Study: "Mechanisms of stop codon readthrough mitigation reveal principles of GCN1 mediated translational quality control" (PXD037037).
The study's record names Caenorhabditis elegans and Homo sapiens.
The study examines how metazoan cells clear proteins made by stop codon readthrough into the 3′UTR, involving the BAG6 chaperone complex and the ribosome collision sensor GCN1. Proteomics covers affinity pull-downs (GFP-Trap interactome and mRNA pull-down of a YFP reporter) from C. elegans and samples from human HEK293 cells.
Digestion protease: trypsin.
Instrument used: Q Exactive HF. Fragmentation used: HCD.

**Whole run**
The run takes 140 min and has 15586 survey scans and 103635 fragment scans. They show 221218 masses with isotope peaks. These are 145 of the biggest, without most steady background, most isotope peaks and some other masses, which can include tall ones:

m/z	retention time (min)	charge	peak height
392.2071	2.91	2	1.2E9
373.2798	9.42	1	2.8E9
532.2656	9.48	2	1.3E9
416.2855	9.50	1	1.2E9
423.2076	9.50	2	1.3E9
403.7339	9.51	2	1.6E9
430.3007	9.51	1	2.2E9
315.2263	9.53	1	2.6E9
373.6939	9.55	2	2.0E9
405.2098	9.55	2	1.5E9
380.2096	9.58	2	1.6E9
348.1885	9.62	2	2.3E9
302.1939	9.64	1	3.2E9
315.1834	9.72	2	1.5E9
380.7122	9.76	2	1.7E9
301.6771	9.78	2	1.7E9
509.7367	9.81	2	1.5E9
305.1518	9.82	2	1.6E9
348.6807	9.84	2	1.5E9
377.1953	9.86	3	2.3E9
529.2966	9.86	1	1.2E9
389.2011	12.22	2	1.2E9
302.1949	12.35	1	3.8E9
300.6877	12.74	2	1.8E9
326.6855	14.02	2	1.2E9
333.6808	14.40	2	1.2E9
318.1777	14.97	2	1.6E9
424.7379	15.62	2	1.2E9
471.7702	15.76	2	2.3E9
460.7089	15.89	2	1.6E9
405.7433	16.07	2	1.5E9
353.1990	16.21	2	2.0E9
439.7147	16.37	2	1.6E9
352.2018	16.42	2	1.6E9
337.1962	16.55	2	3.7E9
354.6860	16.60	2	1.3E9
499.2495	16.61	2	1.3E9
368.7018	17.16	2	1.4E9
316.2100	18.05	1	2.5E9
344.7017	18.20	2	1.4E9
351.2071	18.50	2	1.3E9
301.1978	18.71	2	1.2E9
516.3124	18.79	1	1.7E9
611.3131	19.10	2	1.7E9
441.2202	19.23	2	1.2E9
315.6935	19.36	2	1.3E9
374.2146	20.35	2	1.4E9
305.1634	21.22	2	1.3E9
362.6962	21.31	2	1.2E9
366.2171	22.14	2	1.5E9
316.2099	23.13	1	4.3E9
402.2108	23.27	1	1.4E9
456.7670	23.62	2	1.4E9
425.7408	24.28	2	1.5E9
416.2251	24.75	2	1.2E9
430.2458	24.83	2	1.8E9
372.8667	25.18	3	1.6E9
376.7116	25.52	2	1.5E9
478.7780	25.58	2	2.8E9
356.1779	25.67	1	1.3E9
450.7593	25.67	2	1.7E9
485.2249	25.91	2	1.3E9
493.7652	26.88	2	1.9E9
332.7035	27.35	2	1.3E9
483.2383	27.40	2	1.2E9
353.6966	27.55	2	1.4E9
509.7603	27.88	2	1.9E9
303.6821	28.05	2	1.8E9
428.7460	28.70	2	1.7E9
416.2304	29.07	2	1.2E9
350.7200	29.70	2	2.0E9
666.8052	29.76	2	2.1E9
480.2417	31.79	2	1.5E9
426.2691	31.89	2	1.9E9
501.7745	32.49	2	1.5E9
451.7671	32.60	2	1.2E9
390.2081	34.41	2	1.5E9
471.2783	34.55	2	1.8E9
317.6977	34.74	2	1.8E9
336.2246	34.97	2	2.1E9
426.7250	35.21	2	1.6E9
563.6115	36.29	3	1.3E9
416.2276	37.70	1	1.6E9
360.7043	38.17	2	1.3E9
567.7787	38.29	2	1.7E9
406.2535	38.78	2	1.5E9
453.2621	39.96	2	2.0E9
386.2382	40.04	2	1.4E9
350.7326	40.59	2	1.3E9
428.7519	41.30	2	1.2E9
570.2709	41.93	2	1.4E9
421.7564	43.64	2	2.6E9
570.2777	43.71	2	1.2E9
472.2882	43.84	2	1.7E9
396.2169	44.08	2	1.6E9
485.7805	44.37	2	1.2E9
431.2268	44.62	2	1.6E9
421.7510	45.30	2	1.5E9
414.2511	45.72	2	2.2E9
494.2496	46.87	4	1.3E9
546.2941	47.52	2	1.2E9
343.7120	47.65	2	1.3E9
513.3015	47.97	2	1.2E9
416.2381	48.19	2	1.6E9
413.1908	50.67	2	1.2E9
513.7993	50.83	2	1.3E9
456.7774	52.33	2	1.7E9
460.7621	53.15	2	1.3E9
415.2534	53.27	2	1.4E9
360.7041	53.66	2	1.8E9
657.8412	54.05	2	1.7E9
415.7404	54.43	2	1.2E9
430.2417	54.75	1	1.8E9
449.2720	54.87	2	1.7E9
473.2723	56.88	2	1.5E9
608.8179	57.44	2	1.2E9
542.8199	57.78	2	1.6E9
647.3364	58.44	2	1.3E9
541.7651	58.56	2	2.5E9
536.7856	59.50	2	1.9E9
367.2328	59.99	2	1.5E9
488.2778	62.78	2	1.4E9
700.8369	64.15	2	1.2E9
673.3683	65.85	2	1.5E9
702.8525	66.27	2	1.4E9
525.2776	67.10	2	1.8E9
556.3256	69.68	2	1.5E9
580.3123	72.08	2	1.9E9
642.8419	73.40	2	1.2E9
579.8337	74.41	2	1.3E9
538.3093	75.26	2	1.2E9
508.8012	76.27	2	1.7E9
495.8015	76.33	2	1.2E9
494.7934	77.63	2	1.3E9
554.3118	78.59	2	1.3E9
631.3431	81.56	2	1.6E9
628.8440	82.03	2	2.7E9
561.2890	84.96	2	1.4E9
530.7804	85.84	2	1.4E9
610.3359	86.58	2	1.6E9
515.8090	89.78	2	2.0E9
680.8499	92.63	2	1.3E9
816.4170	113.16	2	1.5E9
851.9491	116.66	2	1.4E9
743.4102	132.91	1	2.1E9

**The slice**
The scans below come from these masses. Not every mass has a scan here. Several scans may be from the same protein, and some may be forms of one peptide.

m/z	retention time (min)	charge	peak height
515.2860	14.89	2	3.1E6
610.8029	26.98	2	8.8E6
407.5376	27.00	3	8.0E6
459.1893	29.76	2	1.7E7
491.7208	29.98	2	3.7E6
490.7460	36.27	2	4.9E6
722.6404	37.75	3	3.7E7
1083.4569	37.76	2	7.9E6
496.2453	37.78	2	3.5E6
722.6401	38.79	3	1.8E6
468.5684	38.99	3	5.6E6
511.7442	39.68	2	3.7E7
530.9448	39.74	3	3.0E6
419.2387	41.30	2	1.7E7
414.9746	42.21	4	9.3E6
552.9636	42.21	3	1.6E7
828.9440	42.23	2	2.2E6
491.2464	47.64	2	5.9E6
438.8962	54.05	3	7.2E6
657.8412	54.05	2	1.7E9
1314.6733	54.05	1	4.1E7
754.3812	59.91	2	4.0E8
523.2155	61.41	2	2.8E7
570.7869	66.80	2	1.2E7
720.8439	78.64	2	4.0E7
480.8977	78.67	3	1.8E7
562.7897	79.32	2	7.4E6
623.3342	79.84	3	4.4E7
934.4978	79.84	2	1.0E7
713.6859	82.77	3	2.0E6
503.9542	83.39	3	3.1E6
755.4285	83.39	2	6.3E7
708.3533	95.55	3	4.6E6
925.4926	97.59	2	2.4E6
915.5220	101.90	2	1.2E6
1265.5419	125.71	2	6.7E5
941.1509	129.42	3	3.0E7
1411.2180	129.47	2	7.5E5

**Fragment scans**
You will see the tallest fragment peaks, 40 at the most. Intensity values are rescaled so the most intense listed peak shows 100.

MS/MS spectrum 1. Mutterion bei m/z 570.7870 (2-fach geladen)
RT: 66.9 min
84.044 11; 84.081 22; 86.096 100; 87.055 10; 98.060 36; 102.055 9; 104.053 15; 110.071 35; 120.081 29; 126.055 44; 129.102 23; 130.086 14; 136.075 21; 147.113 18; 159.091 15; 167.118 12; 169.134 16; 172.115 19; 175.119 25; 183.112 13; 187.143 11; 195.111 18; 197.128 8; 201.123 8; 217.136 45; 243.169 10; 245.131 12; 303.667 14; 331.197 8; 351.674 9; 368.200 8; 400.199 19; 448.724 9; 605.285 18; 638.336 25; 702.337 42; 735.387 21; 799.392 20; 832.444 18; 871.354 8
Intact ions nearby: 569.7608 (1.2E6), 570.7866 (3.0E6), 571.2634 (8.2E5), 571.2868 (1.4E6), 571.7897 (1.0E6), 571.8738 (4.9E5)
Best hit: MLPPPPM[Oxidation]WR (prob. 0.99)
Protein: RNA-binding protein with serine-rich domain 1 (RNPS1, Q15287, Homo sapiens)
Marked peaks: 86.10 Imm-L/I, 104.05 Imm-M, 159.09 Imm-W, 167.12 int PP-CO, 175.12 y1, 195.11 int PP, 217.14 a2, 245.13 b2, 351.67 y5²⁺, 368.20 y6-CH4SO²⁺, 400.20 y6²⁺, 448.72 y7²⁺, 605.29 y4, 638.34 y5-CH4SO, 702.34 y5, 735.39 y6-CH4SO, 799.39 y6, 832.44 y7-CH4SO

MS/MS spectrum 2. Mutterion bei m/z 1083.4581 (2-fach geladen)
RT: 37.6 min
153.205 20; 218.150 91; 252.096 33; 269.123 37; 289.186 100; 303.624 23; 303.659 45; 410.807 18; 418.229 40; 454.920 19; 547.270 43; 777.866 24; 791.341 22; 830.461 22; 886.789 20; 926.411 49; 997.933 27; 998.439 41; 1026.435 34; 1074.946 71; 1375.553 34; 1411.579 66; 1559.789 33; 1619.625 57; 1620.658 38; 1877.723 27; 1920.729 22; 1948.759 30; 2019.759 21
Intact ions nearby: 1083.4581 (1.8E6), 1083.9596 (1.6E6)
Best hit: NGPLEEDGERYDEDEEAAK (prob. 0.99)
Protein: Glycogen [starch] synthase, muscle (GYS1, P13807, Homo sapiens)
Marked peaks: 218.15 y2, 252.10 b3-NH3, 269.12 b3, 289.19 y3, 418.23 y4, 547.27 y5, 791.34 y7, 997.93 y17²⁺, 998.44 y17²⁺ M+1, 1026.44 y18²⁺, 1074.95 p-NH3²⁺, 1411.58 y12, 1619.63 b14, 1877.72 b16, 1948.76 b17

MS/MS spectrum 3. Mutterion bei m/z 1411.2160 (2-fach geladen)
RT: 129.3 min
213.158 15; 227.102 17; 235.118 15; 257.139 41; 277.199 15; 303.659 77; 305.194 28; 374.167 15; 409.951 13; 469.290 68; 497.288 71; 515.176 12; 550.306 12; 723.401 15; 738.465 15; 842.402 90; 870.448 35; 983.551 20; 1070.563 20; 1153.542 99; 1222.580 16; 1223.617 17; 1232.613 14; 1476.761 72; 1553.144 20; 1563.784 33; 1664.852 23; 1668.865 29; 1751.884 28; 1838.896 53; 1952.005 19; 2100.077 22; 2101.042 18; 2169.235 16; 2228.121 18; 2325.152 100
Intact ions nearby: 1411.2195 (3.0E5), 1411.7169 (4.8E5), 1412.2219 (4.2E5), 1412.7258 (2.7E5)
Best hit: VIFHPEFLSSTSPLLPVDYEEFVR (prob. 0.99)
Protein: Glycogen [starch] synthase, muscle (GYS1, P13807, Homo sapiens)
Marked peaks: 213.16 b2, 227.10 int PE, 235.12 int HP, 374.17 int PEF, 469.29 a4, 497.29 b4, 550.31 y4, 842.40 y6, 870.45 b7, 983.55 b8, 1070.56 b9, 1153.54 y9, 1476.76 y12, 1563.78 y13, 1664.85 y14, 1751.88 y15, 1838.90 y16, 1952.01 y17, 2228.12 y19, 2325.15 y20

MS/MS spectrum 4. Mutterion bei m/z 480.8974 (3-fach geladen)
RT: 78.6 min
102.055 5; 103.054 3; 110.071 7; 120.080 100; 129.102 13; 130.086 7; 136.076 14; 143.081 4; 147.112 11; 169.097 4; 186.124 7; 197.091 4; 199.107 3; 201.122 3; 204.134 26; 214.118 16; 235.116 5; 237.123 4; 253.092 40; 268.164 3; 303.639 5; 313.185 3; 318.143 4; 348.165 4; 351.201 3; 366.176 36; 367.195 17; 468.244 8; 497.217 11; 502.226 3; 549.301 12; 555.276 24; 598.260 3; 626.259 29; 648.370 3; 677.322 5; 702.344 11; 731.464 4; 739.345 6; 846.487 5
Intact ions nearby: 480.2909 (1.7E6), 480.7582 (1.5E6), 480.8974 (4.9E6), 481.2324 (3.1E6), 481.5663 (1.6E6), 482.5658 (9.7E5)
Best hit: DHIMEIFSTYGK (prob. 0.99)
Protein: RNA-binding protein with serine-rich domain 1 (RNPS1, Q15287, Homo sapiens)
Marked peaks: 102.06 Imm-E, 110.07 Imm-H, 120.08 Imm-F, 129.10 y1-H2O, 130.09 y1-NH3, 136.08 Imm-Y, 147.11 y1, 186.12 y2-H2O, 204.13 y2, 253.09 b2, 348.17 b3-H2O, 366.18 b3, 367.20 y3, 468.24 y4, 497.22 b4, 555.28 y5, 598.26 a5, 626.26 b5, 702.34 y6, 739.35 b6

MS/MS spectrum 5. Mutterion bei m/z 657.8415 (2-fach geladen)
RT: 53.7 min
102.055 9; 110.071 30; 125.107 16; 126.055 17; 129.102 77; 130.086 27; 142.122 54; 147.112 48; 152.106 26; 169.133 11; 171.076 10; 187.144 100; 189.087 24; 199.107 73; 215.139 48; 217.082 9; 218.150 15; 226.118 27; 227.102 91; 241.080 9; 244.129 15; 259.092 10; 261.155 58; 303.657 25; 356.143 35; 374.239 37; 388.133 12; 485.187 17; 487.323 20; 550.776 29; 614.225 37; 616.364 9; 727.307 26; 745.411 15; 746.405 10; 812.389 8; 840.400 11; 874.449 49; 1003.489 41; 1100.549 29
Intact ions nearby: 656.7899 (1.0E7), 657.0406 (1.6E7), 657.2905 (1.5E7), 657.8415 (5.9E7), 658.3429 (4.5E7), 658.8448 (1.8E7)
Best hit: LTPEEEEILNK (prob. 0.99)
Protein: Small ribosomal subunit protein eS8 (RPS8, P62241, Homo sapiens)
Marked peaks: 102.06 Imm-E, 129.10 y1-H2O, 130.09 y1-NH3, 147.11 y1, 187.14 a2, 199.11 int TP, 215.14 b2, 227.10 int PE, 241.08 int EE-H2O, 244.13 y2-NH3, 259.09 int EE, 261.16 y2, 356.14 int PEE, 374.24 y3, 388.13 int EEE, 485.19 int PEEE, 487.32 y4, 550.78 y9²⁺, 614.23 int PEEEE, 616.36 y5, 745.41 y6, 874.45 y7, 1003.49 y8, 1100.55 y9

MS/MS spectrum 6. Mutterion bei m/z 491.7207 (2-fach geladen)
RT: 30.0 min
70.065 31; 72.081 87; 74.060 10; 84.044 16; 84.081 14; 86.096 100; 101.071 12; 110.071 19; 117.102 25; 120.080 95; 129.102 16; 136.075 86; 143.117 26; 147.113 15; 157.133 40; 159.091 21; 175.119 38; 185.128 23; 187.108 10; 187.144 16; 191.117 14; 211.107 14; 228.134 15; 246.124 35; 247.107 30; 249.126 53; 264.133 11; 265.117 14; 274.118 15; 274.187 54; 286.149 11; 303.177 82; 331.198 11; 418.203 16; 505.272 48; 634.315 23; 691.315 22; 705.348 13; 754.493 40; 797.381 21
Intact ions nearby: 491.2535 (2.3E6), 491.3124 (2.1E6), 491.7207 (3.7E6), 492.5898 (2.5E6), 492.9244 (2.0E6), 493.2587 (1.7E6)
Best hit: QYSWDQR (prob. 0.99)
Protein: Protein XRP2 (RP2, O75695, Homo sapiens)
Marked peaks: 84.04 Imm-Q-NH3, 101.07 a1, 136.08 Imm-Y, 159.09 Imm-W, 175.12 y1, 264.13 a2, 274.12 b2-H2O, 286.15 y2-NH3, 303.18 y2, 418.20 y3, 691.32 y5

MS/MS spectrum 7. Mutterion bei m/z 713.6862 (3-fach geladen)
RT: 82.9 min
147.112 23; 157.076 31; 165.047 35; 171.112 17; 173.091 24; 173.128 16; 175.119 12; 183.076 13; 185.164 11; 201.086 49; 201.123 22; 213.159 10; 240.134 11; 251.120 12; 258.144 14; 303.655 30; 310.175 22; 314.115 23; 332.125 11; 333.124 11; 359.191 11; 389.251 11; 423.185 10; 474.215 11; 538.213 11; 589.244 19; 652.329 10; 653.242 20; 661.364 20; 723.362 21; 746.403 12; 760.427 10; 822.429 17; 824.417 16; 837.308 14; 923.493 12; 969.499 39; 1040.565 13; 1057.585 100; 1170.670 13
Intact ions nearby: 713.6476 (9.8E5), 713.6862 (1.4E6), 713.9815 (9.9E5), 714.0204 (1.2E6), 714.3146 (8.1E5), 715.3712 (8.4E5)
Best hit: EAMFSAGM[Oxidation]QLPTLDEINKK (prob. 0.90)
Protein: RNA polymerase-associated protein RTF1 homolog (RTF1, Q92541, Homo sapiens)
Marked peaks: 147.11 y1, 173.09 a2, 183.08 b2-H2O, 201.09 b2, 314.12 b3-H2O, 332.13 b3, 333.12 int GM[Oxidation]Q, 389.25 y3, 746.40 y6, 1040.57 y9-NH3, 1057.59 y9, 1170.67 y10
Likely also present: LGSTVFVANLDYK, charge 2, m/z 713.88; its peaks: 171.11 b2, 258.14 b3, 310.18 y2, 359.19 b4, 652.33 y5, 723.36 y6, 822.43 y7, 969.50 y8

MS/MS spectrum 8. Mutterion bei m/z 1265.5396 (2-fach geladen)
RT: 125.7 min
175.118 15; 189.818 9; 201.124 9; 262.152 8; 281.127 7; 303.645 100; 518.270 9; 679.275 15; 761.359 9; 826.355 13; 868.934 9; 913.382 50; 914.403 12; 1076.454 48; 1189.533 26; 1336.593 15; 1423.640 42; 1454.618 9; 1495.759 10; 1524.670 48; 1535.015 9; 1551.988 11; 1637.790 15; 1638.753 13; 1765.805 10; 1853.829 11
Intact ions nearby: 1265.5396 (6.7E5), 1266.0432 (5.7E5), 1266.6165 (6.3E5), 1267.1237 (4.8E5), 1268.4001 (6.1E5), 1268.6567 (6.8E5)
Best hit: SLDDSC[Carbamidomethyl]SQLTSFLYSFC[Carbamidomethyl]QQ[Deamidated]SR (prob. 0.55) or SLDDSC[Carbamidomethyl]SQLTSFLYSFC[Carbamidomethyl]Q[Deamidated]QSR (prob. 0.40)
Protein: Glycogen [starch] synthase, muscle (GYS1, P13807, Homo sapiens)
Marked peaks (first sequence): 175.12 y1, 201.12 b2, 262.15 y2, 679.28 y5, 826.36 y6, 913.38 y7, 1076.45 y8, 1189.53 y9, 1336.59 y10, 1423.64 y11, 1524.67 y12, 1637.79 y13, 1765.81 y14

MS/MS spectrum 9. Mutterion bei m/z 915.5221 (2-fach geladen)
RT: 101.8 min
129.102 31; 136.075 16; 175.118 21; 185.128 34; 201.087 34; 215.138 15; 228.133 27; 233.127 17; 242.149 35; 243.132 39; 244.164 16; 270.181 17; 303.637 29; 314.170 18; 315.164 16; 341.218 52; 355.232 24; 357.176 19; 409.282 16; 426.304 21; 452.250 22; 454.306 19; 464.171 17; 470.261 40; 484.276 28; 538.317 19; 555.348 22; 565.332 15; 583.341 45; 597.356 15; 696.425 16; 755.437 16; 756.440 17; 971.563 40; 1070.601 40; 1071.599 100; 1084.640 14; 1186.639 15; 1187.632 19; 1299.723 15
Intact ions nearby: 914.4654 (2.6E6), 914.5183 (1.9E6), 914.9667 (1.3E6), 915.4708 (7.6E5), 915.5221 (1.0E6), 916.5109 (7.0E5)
Best hit: ELNILIFQLNQEKPK picked at isotope +3 (prob. 0.95)
Protein: Mitogen-activated protein kinase kinase kinase 21 (MAP3K21, Q5TCX8, Homo sapiens)
Marked peaks: 129.10 y1-H2O, 215.14 a2, 243.13 b2, 244.16 y2, 341.22 int LNI, 355.23 y3-NH3, 357.18 b3, 452.25 b4-H2O, 470.26 b4, 484.28 y4-NH3, 555.35 a5, 565.33 b5-H2O, 583.34 b5, 696.43 b6, 971.56 b8, 1084.64 b9

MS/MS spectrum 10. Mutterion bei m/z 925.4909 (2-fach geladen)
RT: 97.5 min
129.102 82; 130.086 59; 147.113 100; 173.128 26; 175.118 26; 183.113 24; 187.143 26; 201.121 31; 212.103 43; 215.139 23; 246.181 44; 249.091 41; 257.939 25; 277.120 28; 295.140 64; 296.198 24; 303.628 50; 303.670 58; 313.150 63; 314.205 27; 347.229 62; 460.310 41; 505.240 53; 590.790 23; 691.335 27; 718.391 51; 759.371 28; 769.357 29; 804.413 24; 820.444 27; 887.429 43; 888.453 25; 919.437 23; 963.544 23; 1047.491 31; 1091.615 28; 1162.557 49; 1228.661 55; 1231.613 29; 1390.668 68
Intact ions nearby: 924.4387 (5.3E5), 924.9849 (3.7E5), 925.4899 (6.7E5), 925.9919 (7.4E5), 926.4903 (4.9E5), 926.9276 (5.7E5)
Best hit: E[Dehydrated]VPNTVHQFQLDITVK (prob. 0.80) or EVPNT[Dehydrated]VHQFQLDITVK (prob. 0.05)
Protein: NADH dehydrogenase [ubiquinone] 1 alpha subcomplex subunit 6 (NDUFA6, P56556, Homo sapiens)
Marked peaks (first sequence): 129.10 y1-H2O, 130.09 y1-NH3, 147.11 y1, 173.13 int TV-CO, 183.11 a2, 187.14 int IT-CO, 201.12 int TV, 212.10 int PN, 215.14 int IT, 246.18 y2, 295.14 int PNT-H2O, 296.20 int ITV-H2O, 313.15 int PNT, 314.21 int ITV, 347.23 y3, 460.31 y4, 505.24 b5-H2O, 759.37 b7, 820.44 y14²⁺, 887.43 b8, 963.54 y8, 1091.62 y9, 1162.56 b10, 1228.66 y10, 1390.67 b12

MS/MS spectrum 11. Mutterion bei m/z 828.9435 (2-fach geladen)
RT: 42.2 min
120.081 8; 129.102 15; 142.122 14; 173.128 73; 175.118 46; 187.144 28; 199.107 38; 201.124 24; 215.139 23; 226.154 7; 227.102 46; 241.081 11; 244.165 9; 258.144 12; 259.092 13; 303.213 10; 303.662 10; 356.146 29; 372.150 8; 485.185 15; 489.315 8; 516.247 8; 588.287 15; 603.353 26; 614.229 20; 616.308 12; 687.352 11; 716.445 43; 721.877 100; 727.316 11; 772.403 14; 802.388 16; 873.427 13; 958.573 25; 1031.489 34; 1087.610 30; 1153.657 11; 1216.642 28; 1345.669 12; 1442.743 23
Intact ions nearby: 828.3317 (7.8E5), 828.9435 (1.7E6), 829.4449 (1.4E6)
Against scan 5, the neutral mass is about 342.20 Da heavier. The peaks in common include that scan's b2. Shifted by that mass: that scan's y1 to 489.32 (y3 here), y2 to 603.35 (y4 here), y3 to 716.45 (y5 here), y5 to 958.57 (y7 here), y6 to 1087.61 (y8 here).
Best hit: LTPEEEEILNK[Carboxymethyl]KR (prob. 0.70)
Protein: Small ribosomal subunit protein eS8 (RPS8, P62241, Homo sapiens), if the peptide is right
Marked peaks: 175.12 y1, 187.14 a2, 199.11 int TP, 215.14 b2, 227.10 int PE, 241.08 int EE-H2O, 259.09 int EE, 303.21 y2, 356.15 int PEE, 485.19 int PEEE, 489.32 y3, 603.35 y4, 614.23 int PEEEE, 716.45 y5, 721.88 y11²⁺, 727.32 int PEEEEI, 772.40 y12²⁺, 958.57 y7, 1087.61 y8, 1216.64 y9, 1345.67 y10, 1442.74 y11

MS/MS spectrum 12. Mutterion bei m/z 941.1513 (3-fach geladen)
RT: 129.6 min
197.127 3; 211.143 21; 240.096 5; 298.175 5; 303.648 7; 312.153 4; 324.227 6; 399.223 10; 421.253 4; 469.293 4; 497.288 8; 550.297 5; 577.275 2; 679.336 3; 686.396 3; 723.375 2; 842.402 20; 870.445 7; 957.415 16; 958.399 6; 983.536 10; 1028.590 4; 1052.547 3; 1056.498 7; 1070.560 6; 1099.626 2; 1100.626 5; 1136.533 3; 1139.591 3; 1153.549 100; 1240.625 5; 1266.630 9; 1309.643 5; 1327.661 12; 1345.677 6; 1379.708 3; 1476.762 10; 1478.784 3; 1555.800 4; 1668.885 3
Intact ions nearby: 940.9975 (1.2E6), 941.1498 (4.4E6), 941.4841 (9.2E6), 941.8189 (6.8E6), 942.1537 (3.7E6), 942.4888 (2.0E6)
The same neutral mass as scan 3, at another charge and at about the same time. The peaks in common include that scan's b4, b7, b8, b9, y4, y6, y9 and y12.
Best hit: VIFHPEFLSSTSPLLPVDYEEFVR (prob. 0.99)
Protein: Glycogen [starch] synthase, muscle (GYS1, P13807, Homo sapiens)
Marked peaks: 197.13 int PV, 211.14 int PL, 298.18 int SPL, 312.15 int PVD, 324.23 int PLL, 399.22 int TSPL, 421.25 y3, 469.29 a4, 497.29 b4, 550.30 y4, 577.28 y9²⁺, 679.34 y5, 723.38 b6, 842.40 y6, 870.45 b7, 957.42 y7, 983.54 b8, 1052.55 b9-H2O, 1056.50 y8, 1070.56 b9, 1136.53 y9-NH3, 1139.59 b10-H2O, 1153.55 y9, 1240.63 b11-H2O, 1266.63 y10, 1327.66 b12-H2O, 1345.68 b12, 1379.71 y11, 1476.76 y12, 1555.80 b14, 1668.89 b15

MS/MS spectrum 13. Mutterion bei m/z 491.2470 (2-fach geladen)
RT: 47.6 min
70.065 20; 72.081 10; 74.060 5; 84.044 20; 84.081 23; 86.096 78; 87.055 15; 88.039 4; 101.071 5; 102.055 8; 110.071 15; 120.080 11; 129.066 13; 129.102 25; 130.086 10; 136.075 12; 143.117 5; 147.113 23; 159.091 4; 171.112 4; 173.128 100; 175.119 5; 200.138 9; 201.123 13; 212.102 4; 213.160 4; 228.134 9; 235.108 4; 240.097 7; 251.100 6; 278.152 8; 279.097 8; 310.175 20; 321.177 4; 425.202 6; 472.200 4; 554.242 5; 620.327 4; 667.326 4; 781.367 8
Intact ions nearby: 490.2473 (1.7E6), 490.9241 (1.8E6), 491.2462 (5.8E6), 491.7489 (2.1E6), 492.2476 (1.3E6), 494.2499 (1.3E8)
Best hit: SLNLEDYK (prob. 0.99)
Protein: RNA polymerase-associated protein RTF1 homolog (RTF1, Q92541, Homo sapiens)
Marked peaks: 84.04 Imm-E-H2O, 84.08 Imm-K-NH3, 86.10 Imm-L/I, 87.06 Imm-N, 88.04 Imm-D, 102.06 Imm-E, 129.10 y1-H2O, 130.09 y1-NH3, 136.08 Imm-Y, 147.11 y1, 173.13 a2, 200.14 int LN-CO, 201.12 b2, 228.13 int LN, 251.10 int DY-CO, 279.10 int DY, 310.18 y2, 425.20 y3, 472.20 int NLED, 554.24 y4, 667.33 y5, 781.37 y6

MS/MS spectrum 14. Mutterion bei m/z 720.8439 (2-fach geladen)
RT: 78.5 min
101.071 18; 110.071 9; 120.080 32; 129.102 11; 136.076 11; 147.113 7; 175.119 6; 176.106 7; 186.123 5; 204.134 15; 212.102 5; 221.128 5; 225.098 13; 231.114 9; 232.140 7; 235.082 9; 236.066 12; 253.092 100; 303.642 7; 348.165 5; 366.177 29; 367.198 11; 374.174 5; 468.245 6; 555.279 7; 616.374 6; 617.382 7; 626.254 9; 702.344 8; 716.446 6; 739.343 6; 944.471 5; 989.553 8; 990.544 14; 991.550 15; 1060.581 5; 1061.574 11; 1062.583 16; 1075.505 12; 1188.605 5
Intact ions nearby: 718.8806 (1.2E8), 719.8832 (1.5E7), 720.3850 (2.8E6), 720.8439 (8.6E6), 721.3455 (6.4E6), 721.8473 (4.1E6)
The same neutral mass as scan 4, at another charge and at about the same time. The peaks in common include scan 4's b5, b6, y1, y2, y3, y4, y5 and y6.
Best hit: DHIMEIFSTYGK (prob. 0.99)
Protein: RNA-binding protein with serine-rich domain 1 (RNPS1, Q15287, Homo sapiens)
Marked peaks: 110.07 Imm-H, 120.08 Imm-F, 129.10 y1-H2O, 136.08 Imm-Y, 147.11 y1, 186.12 y2-H2O, 204.13 y2, 225.10 a2, 235.08 b2-H2O, 253.09 b2, 348.17 b3-H2O, 366.18 b3, 367.20 y3, 374.17 int IME, 468.25 y4, 555.28 y5, 626.25 b5, 702.34 y6, 739.34 b6, 944.47 y8, 1075.51 y9, 1188.61 y10

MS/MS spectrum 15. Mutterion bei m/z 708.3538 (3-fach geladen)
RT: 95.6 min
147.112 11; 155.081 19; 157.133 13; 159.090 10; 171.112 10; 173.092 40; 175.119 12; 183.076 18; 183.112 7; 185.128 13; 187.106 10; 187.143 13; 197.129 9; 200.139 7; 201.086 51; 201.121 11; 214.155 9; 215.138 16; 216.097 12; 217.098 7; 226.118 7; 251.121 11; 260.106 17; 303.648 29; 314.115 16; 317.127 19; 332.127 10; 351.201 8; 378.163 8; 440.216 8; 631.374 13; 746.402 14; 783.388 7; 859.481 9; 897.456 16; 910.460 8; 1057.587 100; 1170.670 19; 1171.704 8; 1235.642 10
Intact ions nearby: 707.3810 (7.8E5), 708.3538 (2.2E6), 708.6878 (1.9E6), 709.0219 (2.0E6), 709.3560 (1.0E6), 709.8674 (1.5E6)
Compared with scan 7, the neutral mass is about 16.00 Da lighter. Shared peaks include that scan's b2, b3, y1, y6, y9 and y10.
Best hit: EAMFSAGMQLPTLDEINKK (prob. 0.90)
Protein: RNA polymerase-associated protein RTF1 homolog (RTF1, Q92541, Homo sapiens)
Marked peaks: 147.11 y1, 173.09 a2, 183.08 b2-H2O, 187.14 int TL-CO, 197.13 int TL-H2O, 201.09 b2, 215.14 int TL, 216.10 int SAG, 260.11 int MQ, 314.12 b3-H2O, 317.13 int GMQ, 332.13 b3, 631.37 y5, 746.40 y6, 859.48 y7, 1057.59 y9, 1170.67 y10

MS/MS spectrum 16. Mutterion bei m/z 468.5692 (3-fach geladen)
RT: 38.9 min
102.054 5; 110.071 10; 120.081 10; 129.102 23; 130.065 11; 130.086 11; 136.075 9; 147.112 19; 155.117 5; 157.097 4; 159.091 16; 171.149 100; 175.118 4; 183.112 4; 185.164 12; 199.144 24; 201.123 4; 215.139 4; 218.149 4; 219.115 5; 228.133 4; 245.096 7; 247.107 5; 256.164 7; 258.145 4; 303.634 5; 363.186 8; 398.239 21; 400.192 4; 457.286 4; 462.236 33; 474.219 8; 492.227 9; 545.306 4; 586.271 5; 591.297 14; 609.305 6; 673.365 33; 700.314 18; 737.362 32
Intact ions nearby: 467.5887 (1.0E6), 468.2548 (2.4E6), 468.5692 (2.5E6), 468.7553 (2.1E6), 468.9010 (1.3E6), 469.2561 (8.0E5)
Best hit: NREWNIVESEK (prob. 0.99)
Protein: RNA polymerase-associated protein RTF1 homolog (RTF1, Q92541, Homo sapiens)
Marked peaks: 102.05 Imm-E, 129.10 y1-H2O, 130.09 y1-NH3, 147.11 y1, 159.09 Imm-W, 258.15 y2-H2O, 363.19 y3, 400.19 b3, 474.22 y4-H2O, 492.23 y4, 586.27 b4, 591.30 y5, 700.31 b5

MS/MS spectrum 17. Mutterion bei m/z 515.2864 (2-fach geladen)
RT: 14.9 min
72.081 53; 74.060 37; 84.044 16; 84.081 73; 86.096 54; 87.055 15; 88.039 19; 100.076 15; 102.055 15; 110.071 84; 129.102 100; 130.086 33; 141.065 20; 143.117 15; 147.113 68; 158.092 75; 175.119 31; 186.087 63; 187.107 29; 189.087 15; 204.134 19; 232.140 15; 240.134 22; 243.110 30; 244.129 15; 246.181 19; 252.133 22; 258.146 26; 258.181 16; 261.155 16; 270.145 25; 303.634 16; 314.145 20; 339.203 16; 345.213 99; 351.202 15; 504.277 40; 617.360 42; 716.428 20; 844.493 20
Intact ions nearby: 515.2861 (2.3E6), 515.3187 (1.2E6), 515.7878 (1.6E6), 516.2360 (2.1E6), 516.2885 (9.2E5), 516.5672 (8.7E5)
Best hit: NAGAVIGK[Carboxymethyl]GGK (prob. 0.75)
Protein: Heterogeneous nuclear ribonucleoprotein K (HNRNPK, P61978, Homo sapiens), if the peptide is right
Marked peaks: 72.08 Imm-V, 84.08 Imm-K-NH3, 86.10 Imm-L/I, 87.06 a1, 129.10 y1-H2O, 130.09 y1-NH3, 147.11 y1, 158.09 a2, 186.09 b2, 187.11 y2-NH3, 204.13 y2, 243.11 b3, 244.13 y3-NH3, 261.16 y3, 314.15 b4, 504.28 y5, 617.36 y6, 716.43 y7, 844.49 y9

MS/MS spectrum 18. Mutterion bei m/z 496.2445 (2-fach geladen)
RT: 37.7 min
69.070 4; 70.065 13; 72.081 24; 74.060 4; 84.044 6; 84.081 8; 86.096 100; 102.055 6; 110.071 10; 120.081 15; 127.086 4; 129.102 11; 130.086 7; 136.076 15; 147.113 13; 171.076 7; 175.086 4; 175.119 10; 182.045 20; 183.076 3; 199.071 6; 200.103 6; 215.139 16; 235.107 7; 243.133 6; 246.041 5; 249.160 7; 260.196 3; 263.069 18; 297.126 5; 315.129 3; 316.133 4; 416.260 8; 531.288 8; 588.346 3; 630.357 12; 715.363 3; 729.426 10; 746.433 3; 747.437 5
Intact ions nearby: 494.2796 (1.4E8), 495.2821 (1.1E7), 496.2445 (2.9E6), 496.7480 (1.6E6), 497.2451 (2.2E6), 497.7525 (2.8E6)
Best hit: DM[Oxidation]VVDIQR (prob. 0.99)
Protein: Nuclear migration protein nudC (NUDC, Q9Y266, Homo sapiens)
Marked peaks: 72.08 Imm-V, 84.04 Imm-Q-NH3, 86.10 Imm-L/I, 175.12 y1, 199.07 b2-CH4SO, 263.07 b2, 416.26 y3, 531.29 y4, 630.36 y5, 729.43 y6

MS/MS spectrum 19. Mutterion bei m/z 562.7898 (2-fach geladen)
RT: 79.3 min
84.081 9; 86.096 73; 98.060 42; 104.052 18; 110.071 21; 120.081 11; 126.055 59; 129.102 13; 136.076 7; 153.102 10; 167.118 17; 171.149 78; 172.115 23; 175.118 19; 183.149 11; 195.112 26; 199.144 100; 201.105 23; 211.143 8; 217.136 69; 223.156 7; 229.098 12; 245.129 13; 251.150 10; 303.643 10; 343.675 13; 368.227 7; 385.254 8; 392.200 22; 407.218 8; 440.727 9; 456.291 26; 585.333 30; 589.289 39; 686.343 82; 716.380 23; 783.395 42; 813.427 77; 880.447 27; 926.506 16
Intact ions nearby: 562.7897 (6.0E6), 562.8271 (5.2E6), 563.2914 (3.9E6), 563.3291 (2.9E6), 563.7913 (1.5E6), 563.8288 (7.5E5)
Compared with scan 1, the neutral mass is about 15.99 Da lighter. Shared peaks include that scan's b2 and y1. Moved by the same mass, divided by the ion's charge: that scan's y4 to 589.29, y5 to 686.34, y5²⁺ to 343.68, y6 to 783.40, y6²⁺ to 392.20.
Best hit: MLPPPPMWR (prob. 0.99)
Protein: RNA-binding protein with serine-rich domain 1 (RNPS1, Q15287, Homo sapiens)
Marked peaks: 86.10 Imm-L/I, 104.05 Imm-M, 175.12 y1, 217.14 a2, 245.13 b2, 343.68 y5²⁺, 392.20 y6²⁺, 440.73 y7²⁺, 589.29 y4, 686.34 y5, 783.40 y6, 880.45 y7

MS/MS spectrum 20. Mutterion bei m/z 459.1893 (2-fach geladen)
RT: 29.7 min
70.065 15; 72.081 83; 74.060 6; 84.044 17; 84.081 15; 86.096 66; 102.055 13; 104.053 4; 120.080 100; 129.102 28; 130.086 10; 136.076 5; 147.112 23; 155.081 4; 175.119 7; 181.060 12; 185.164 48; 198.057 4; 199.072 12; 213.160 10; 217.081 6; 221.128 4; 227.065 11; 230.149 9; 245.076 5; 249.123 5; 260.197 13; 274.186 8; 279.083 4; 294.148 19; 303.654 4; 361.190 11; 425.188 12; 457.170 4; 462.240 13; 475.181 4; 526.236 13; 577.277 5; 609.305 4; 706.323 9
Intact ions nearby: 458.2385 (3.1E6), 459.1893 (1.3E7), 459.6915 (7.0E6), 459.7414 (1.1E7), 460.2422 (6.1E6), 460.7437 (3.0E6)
Best hit: EDFTMM[Oxidation]K (prob. 0.95)
Protein: Glycogen [starch] synthase, muscle (GYS1, P13807, Homo sapiens)
Marked peaks: 74.06 Imm-T, 84.04 Imm-E-H2O, 84.08 Imm-K-NH3, 102.06 a1, 104.05 Imm-M, 120.08 Imm-F, 129.10 y1-H2O, 130.09 y1-NH3, 147.11 y1, 217.08 a2, 227.07 b2-H2O, 230.15 y2-CH4SO, 245.08 b2, 294.15 y2, 361.19 y3-CH4SO, 425.19 y3, 462.24 y4-CH4SO, 475.18 b4-H2O, 526.24 y4, 609.31 y5-CH4SO

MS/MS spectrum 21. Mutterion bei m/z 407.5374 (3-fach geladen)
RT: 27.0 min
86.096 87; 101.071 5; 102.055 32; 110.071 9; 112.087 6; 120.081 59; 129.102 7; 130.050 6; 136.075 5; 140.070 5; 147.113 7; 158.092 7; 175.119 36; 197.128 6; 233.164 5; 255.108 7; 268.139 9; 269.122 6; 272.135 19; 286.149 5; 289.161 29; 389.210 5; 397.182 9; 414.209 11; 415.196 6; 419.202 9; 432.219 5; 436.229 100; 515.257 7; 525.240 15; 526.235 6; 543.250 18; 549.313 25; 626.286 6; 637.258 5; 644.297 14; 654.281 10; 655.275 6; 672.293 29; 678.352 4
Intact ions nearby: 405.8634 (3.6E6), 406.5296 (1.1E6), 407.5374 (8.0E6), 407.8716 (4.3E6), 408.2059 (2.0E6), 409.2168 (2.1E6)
Best hit: EREQELFNR (prob. 0.99)
Protein: RNA polymerase-associated protein RTF1 homolog (RTF1, Q92541, Homo sapiens)
Marked peaks: 86.10 Imm-L/I, 101.07 Imm-Q, 102.06 a1, 112.09 Imm-R-NH3, 120.08 Imm-F, 158.09 y1-NH3, 175.12 y1, 268.14 b2-H2O, 269.12 b2-NH3, 286.15 b2, 289.16 y2, 397.18 b3-H2O, 414.21 int REQ, 415.20 b3, 419.20 y3-NH3, 436.23 y3, 515.26 a4, 525.24 b4-H2O, 543.25 b4, 549.31 y4, 644.30 a5, 654.28 b5-H2O, 672.29 b5, 678.35 y5

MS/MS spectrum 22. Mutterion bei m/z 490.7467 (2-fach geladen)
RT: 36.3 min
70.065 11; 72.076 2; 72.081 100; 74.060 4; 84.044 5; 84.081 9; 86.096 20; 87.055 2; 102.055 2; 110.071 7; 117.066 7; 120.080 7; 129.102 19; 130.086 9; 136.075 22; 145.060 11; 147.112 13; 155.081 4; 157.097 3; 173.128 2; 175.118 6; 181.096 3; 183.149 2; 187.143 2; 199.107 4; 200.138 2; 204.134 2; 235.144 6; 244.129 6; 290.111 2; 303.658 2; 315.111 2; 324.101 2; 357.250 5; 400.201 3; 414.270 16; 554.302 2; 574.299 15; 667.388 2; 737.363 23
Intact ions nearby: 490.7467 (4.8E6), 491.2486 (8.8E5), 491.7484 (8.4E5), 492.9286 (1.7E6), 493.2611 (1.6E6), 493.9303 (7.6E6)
Best hit: SGVYC[Carbamidomethyl]GPLK (prob. 0.99)
Protein: ATP-dependent RNA helicase SUPV3L1, mitochondrial (SUPV3L1, Q8IYB8, Homo sapiens)
Marked peaks: 70.07 Imm-P, 72.08 Imm-V, 84.08 Imm-K-NH3, 86.10 Imm-L/I, 117.07 a2, 129.10 y1-H2O, 130.09 y1-NH3, 136.08 Imm-Y, 145.06 b2, 147.11 y1, 155.08 int GP, 157.10 int GV, 244.13 b3, 315.11 int C[Carbamidomethyl]GP, 324.10 int YC[Carbamidomethyl], 357.25 y3, 414.27 y4, 574.30 y5, 737.36 y6

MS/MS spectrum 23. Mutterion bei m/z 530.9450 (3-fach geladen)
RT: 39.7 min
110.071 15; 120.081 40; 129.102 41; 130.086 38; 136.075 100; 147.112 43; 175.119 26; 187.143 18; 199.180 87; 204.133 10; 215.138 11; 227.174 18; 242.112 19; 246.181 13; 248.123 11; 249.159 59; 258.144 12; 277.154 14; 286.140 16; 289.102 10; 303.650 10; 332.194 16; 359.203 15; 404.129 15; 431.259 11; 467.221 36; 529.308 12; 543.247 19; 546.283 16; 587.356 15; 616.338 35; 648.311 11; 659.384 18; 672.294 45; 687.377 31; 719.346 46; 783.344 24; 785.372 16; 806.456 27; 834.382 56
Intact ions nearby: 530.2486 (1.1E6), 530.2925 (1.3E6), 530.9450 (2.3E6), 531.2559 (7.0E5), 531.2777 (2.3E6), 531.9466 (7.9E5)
Relative to scan 21, this peptide measures about 370.22 Da heavier. The peaks in common include scan 21's b4 and b5. Shifted by that mass: that scan's y2 to 659.38 (y5 here), y3 to 806.46 (y6 here).
Best hit: EREQELFNRIEK (prob. 0.90)
Protein: RNA polymerase-associated protein RTF1 homolog (RTF1, Q92541, Homo sapiens)
Marked peaks: 120.08 Imm-F, 129.10 y1-H2O, 130.09 y1-NH3, 147.11 y1, 258.14 y2-H2O, 543.25 b4, 659.38 y5, 672.29 b5, 785.37 b6, 806.46 y6

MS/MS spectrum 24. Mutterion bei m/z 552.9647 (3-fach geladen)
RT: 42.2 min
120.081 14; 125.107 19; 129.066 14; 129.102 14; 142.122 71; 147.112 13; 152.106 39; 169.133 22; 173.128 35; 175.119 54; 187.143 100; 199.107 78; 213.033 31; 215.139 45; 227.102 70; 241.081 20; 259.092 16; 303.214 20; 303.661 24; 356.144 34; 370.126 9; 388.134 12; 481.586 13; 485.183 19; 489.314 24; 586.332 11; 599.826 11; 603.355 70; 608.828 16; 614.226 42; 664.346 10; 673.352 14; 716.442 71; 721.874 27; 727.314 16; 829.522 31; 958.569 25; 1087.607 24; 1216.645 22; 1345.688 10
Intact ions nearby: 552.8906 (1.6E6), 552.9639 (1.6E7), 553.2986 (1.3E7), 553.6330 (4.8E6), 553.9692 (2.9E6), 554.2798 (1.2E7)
Against scan 5, this peptide measures about 342.20 Da heavier. The peaks in common include scan 5's b2. Shifted by that mass: that scan's y1 to 489.31 (y3 here), y2 to 603.36 (y4 here), y3 to 716.44 (y5 here), y4 to 829.52 (y6 here), y5 to 958.57 (y7 here).
Best hit: LTPEEEEILNK[Carboxymethyl]KR (prob. 0.70)
Protein: Small ribosomal subunit protein eS8 (RPS8, P62241, Homo sapiens), if the peptide is right
Marked peaks: 175.12 y1, 187.14 a2, 199.11 int TP, 215.14 b2, 227.10 int PE, 241.08 int EE-H2O, 259.09 int EE, 303.21 y2, 356.14 int PEE, 370.13 int EEE-H2O, 388.13 int EEE, 481.59 y11³⁺, 485.18 int PEEE, 489.31 y3, 586.33 y4-NH3, 599.83 y9-H2O²⁺, 603.36 y4, 608.83 y9²⁺, 614.23 int PEEEE, 664.35 y10-H2O²⁺, 673.35 y10²⁺, 716.44 y5, 721.87 y11²⁺, 727.31 int PEEEEI, 829.52 y6, 958.57 y7, 1087.61 y8, 1216.65 y9, 1345.69 y10

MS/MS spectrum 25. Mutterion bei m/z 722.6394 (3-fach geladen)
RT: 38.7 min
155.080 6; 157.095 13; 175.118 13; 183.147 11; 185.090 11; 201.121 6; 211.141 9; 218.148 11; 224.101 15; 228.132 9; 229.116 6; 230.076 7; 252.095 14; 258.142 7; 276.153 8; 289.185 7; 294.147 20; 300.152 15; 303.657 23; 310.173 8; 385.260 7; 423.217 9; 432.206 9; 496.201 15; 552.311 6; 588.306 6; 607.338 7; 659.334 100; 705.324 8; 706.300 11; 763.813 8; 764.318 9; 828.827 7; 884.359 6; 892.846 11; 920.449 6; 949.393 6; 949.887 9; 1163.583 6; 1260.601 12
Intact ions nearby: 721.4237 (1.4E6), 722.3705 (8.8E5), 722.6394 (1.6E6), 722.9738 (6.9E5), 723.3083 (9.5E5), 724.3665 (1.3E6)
Best hit: NGPLEEDGERYDEDEEAAK (prob. 0.90)
Protein: Glycogen [starch] synthase, muscle (GYS1, P13807, Homo sapiens)
Marked peaks: 201.12 y2-NH3, 218.15 y2, 252.10 b3-NH3, 289.19 y3, 706.30 y12²⁺, 763.81 y13²⁺, 764.32 y13²⁺ M+1, 892.85 y15²⁺, 949.39 y16²⁺, 949.89 y16²⁺ M+1

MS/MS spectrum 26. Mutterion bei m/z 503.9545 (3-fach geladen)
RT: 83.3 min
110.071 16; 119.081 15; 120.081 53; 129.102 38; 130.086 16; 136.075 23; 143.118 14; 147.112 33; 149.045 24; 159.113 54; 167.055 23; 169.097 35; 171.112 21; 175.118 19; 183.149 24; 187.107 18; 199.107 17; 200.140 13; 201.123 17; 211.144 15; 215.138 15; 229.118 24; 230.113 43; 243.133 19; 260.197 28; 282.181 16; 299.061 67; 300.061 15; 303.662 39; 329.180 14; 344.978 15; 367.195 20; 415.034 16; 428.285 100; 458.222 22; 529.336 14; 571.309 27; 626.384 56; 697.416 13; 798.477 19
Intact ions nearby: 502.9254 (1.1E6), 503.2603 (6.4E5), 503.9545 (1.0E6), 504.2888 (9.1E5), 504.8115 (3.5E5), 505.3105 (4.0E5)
Best hit: TQVELLEAPTPALK (prob. 0.99)
Protein: Glycogen [starch] synthase, muscle (GYS1, P13807, Homo sapiens)
Marked peaks: 129.10 y1-H2O, 130.09 y1-NH3, 147.11 y1, 230.11 b2, 260.20 y2, 282.18 int PAL, 329.18 b3, 367.20 int APTP, 428.29 y4, 458.22 b4, 529.34 y5, 571.31 b5, 626.38 y6, 697.42 y7

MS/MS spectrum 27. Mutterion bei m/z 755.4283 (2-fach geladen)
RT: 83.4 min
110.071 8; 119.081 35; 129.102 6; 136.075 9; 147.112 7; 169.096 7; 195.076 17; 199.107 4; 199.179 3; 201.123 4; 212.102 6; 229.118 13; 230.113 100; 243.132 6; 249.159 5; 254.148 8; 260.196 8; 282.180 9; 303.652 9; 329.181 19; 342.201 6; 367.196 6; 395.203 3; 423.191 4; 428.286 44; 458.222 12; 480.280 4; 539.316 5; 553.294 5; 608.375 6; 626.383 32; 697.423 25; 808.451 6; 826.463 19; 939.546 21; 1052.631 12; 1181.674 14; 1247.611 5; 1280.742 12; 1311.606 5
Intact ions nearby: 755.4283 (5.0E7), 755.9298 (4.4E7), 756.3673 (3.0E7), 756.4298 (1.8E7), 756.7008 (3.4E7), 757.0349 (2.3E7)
Same neutral mass as scan 26, at another charge and at about the same time. The peaks in common include scan 26's b2, b3, b4, y1, y2, y4, y6 and y7.
Best hit: TQVELLEAPTPALK (prob. 0.99)
Protein: Glycogen [starch] synthase, muscle (GYS1, P13807, Homo sapiens)
Marked peaks: 129.10 y1-H2O, 147.11 y1, 169.10 int AP, 199.11 int PT, 201.12 int VE-CO, 212.10 b2-H2O, 229.12 int VE, 230.11 b2, 243.13 int EL, 260.20 y2, 282.18 int PAL, 329.18 b3, 342.20 int VEL, 367.20 int APTP, 428.29 y4, 458.22 b4, 480.28 int PTPAL, 553.29 b5-H2O, 608.38 y6-H2O, 626.38 y6, 697.42 y7, 808.45 y8-H2O, 826.46 y8, 939.55 y9, 1052.63 y10, 1181.67 y11, 1280.74 y12

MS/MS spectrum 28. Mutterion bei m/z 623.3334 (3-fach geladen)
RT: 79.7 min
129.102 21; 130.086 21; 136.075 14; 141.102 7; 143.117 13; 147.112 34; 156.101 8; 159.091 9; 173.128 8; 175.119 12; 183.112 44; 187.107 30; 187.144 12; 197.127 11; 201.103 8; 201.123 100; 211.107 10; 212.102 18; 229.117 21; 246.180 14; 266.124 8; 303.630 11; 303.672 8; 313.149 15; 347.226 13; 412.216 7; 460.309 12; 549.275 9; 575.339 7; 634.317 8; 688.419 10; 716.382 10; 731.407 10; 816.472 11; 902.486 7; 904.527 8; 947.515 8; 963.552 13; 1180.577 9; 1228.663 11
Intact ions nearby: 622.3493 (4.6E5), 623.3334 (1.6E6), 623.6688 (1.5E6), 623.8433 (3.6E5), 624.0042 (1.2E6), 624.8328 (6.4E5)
Best hit: EVPNTVHQFQLDITVK (prob. 0.99)
Protein: NADH dehydrogenase [ubiquinone] 1 alpha subcomplex subunit 6 (NDUFA6, P56556, Homo sapiens)
Marked peaks: 129.10 y1-H2O, 130.09 y1-NH3, 147.11 y1, 197.13 int VP, 201.12 a2, 211.11 b2-H2O, 212.10 int PN, 229.12 b2, 246.18 y2, 266.12 int HQ, 313.15 int PNT, 347.23 y3, 412.22 int VPNT, 460.31 y4, 549.28 int PNTVH, 575.34 y5, 688.42 y6, 816.47 y7, 963.55 y8, 1180.58 b10, 1228.66 y10

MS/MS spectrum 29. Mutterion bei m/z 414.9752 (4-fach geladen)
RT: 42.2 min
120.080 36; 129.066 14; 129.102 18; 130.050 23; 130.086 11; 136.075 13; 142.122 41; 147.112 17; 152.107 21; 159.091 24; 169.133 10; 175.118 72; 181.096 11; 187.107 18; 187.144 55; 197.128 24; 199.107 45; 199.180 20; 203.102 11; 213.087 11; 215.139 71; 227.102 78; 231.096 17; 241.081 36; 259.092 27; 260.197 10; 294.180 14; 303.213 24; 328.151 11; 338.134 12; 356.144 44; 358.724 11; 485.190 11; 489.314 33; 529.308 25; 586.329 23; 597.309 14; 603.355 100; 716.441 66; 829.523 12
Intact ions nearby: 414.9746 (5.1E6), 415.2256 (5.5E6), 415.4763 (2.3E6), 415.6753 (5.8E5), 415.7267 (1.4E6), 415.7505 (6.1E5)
Relative to scan 5, this peptide measures about 342.20 Da heavier. The peaks in common include that scan's b2. Moved by the same mass: that scan's y1 to 489.31 (y3 here), y2 to 603.36 (y4 here), y3 to 716.44 (y5 here), y4 to 829.52 (y6 here).
Best hit: LTPEEEEILNK[Carboxymethyl]KR (prob. 0.75)
Protein: Small ribosomal subunit protein eS8 (RPS8, P62241, Homo sapiens), if the peptide is right
Marked peaks: 175.12 y1, 181.10 int TP-H2O, 187.14 a2, 197.13 b2-H2O, 199.11 int TP, 215.14 b2, 227.10 int PE, 231.10 int EE-CO, 241.08 int EE-H2O, 259.09 int EE, 294.18 b3-H2O, 303.21 y2, 328.15 int TPE, 338.13 int PEE-H2O, 356.14 int PEE, 358.72 y5²⁺, 485.19 int PEEE, 489.31 y3, 586.33 y4-NH3, 603.36 y4, 716.44 y5, 829.52 y6

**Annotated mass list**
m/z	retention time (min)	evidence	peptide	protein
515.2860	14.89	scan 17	NAGAVIGK[Carboxymethyl]GGK (uncertain)	HNRNPK, if the peptide is right
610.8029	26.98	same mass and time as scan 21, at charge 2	EREQELFNR	RTF1
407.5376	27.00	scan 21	EREQELFNR	RTF1
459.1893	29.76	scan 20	EDFTMM[Oxidation]K	GYS1
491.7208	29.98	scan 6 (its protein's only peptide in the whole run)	QYSWDQR	RP2 (rests on one peptide)
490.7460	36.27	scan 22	SGVYC[Carbamidomethyl]GPLK	SUPV3L1
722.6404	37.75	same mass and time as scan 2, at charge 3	NGPLEEDGERYDEDEEAAK	GYS1
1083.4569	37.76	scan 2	NGPLEEDGERYDEDEEAAK	GYS1
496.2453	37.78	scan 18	DM[Oxidation]VVDIQR	NUDC
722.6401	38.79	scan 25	NGPLEEDGERYDEDEEAAK	GYS1
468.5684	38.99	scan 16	NREWNIVESEK	RTF1
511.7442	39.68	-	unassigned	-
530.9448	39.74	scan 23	EREQELFNRIEK	RTF1
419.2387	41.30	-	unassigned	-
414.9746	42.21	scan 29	LTPEEEEILNK[Carboxymethyl]KR (uncertain)	RPS8, if the peptide is right
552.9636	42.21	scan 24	LTPEEEEILNK[Carboxymethyl]KR (uncertain)	RPS8, if the peptide is right
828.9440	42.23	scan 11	LTPEEEEILNK[Carboxymethyl]KR (uncertain)	RPS8, if the peptide is right
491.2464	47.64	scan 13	SLNLEDYK	RTF1
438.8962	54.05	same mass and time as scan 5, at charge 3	LTPEEEEILNK	RPS8
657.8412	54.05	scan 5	LTPEEEEILNK	RPS8
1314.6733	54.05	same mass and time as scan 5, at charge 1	LTPEEEEILNK	RPS8
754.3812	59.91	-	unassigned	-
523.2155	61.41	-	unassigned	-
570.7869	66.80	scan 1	MLPPPPM[Oxidation]WR	RNPS1
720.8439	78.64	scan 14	DHIMEIFSTYGK	RNPS1
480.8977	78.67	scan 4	DHIMEIFSTYGK	RNPS1
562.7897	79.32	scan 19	MLPPPPMWR	RNPS1
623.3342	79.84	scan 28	EVPNTVHQFQLDITVK	NDUFA6
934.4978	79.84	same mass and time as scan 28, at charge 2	EVPNTVHQFQLDITVK	NDUFA6
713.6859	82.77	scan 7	EAMFSAGM[Oxidation]QLPTLDEINKK	RTF1
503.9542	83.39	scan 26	TQVELLEAPTPALK	GYS1
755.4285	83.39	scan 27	TQVELLEAPTPALK	GYS1
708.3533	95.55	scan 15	EAMFSAGMQLPTLDEINKK	RTF1
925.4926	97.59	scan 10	E[Dehydrated]VPNTVHQFQLDITVK (site uncertain)	NDUFA6
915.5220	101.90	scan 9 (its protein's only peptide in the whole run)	ELNILIFQLNQEKPK picked at isotope +3	MAP3K21 (rests on one peptide)
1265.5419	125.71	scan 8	SLDDSC[Carbamidomethyl]SQLTSFLYSFC[Carbamidomethyl]QQ[Deamidated]SR (site uncertain)	GYS1
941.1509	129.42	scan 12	VIFHPEFLSSTSPLLPVDYEEFVR	GYS1
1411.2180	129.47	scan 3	VIFHPEFLSSTSPLLPVDYEEFVR	GYS1

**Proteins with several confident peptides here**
- Scans 1, 4, 14 and 19: 2 peptides of RNA-binding protein with serine-rich domain 1 (RNPS1, Q15287, Homo sapiens). These scans cover residues 175-186 and 256-264 of its 305 residues.
- Scans 2, 3, 8, 12, 20, 25, 26 and 27: 5 peptides of Glycogen [starch] synthase, muscle (GYS1, P13807, Homo sapiens). These scans cover residues 75-88, 423-429, 475-498, 559-579 and 665-683 of its 737 residues.
- Scans 7, 13, 15, 16, 21 and 23: 5 peptides of RNA polymerase-associated protein RTF1 homolog (RTF1, Q92541, Homo sapiens). These scans cover residues 203-214, 457-475, 567-577 and 697-704 of its 710 residues.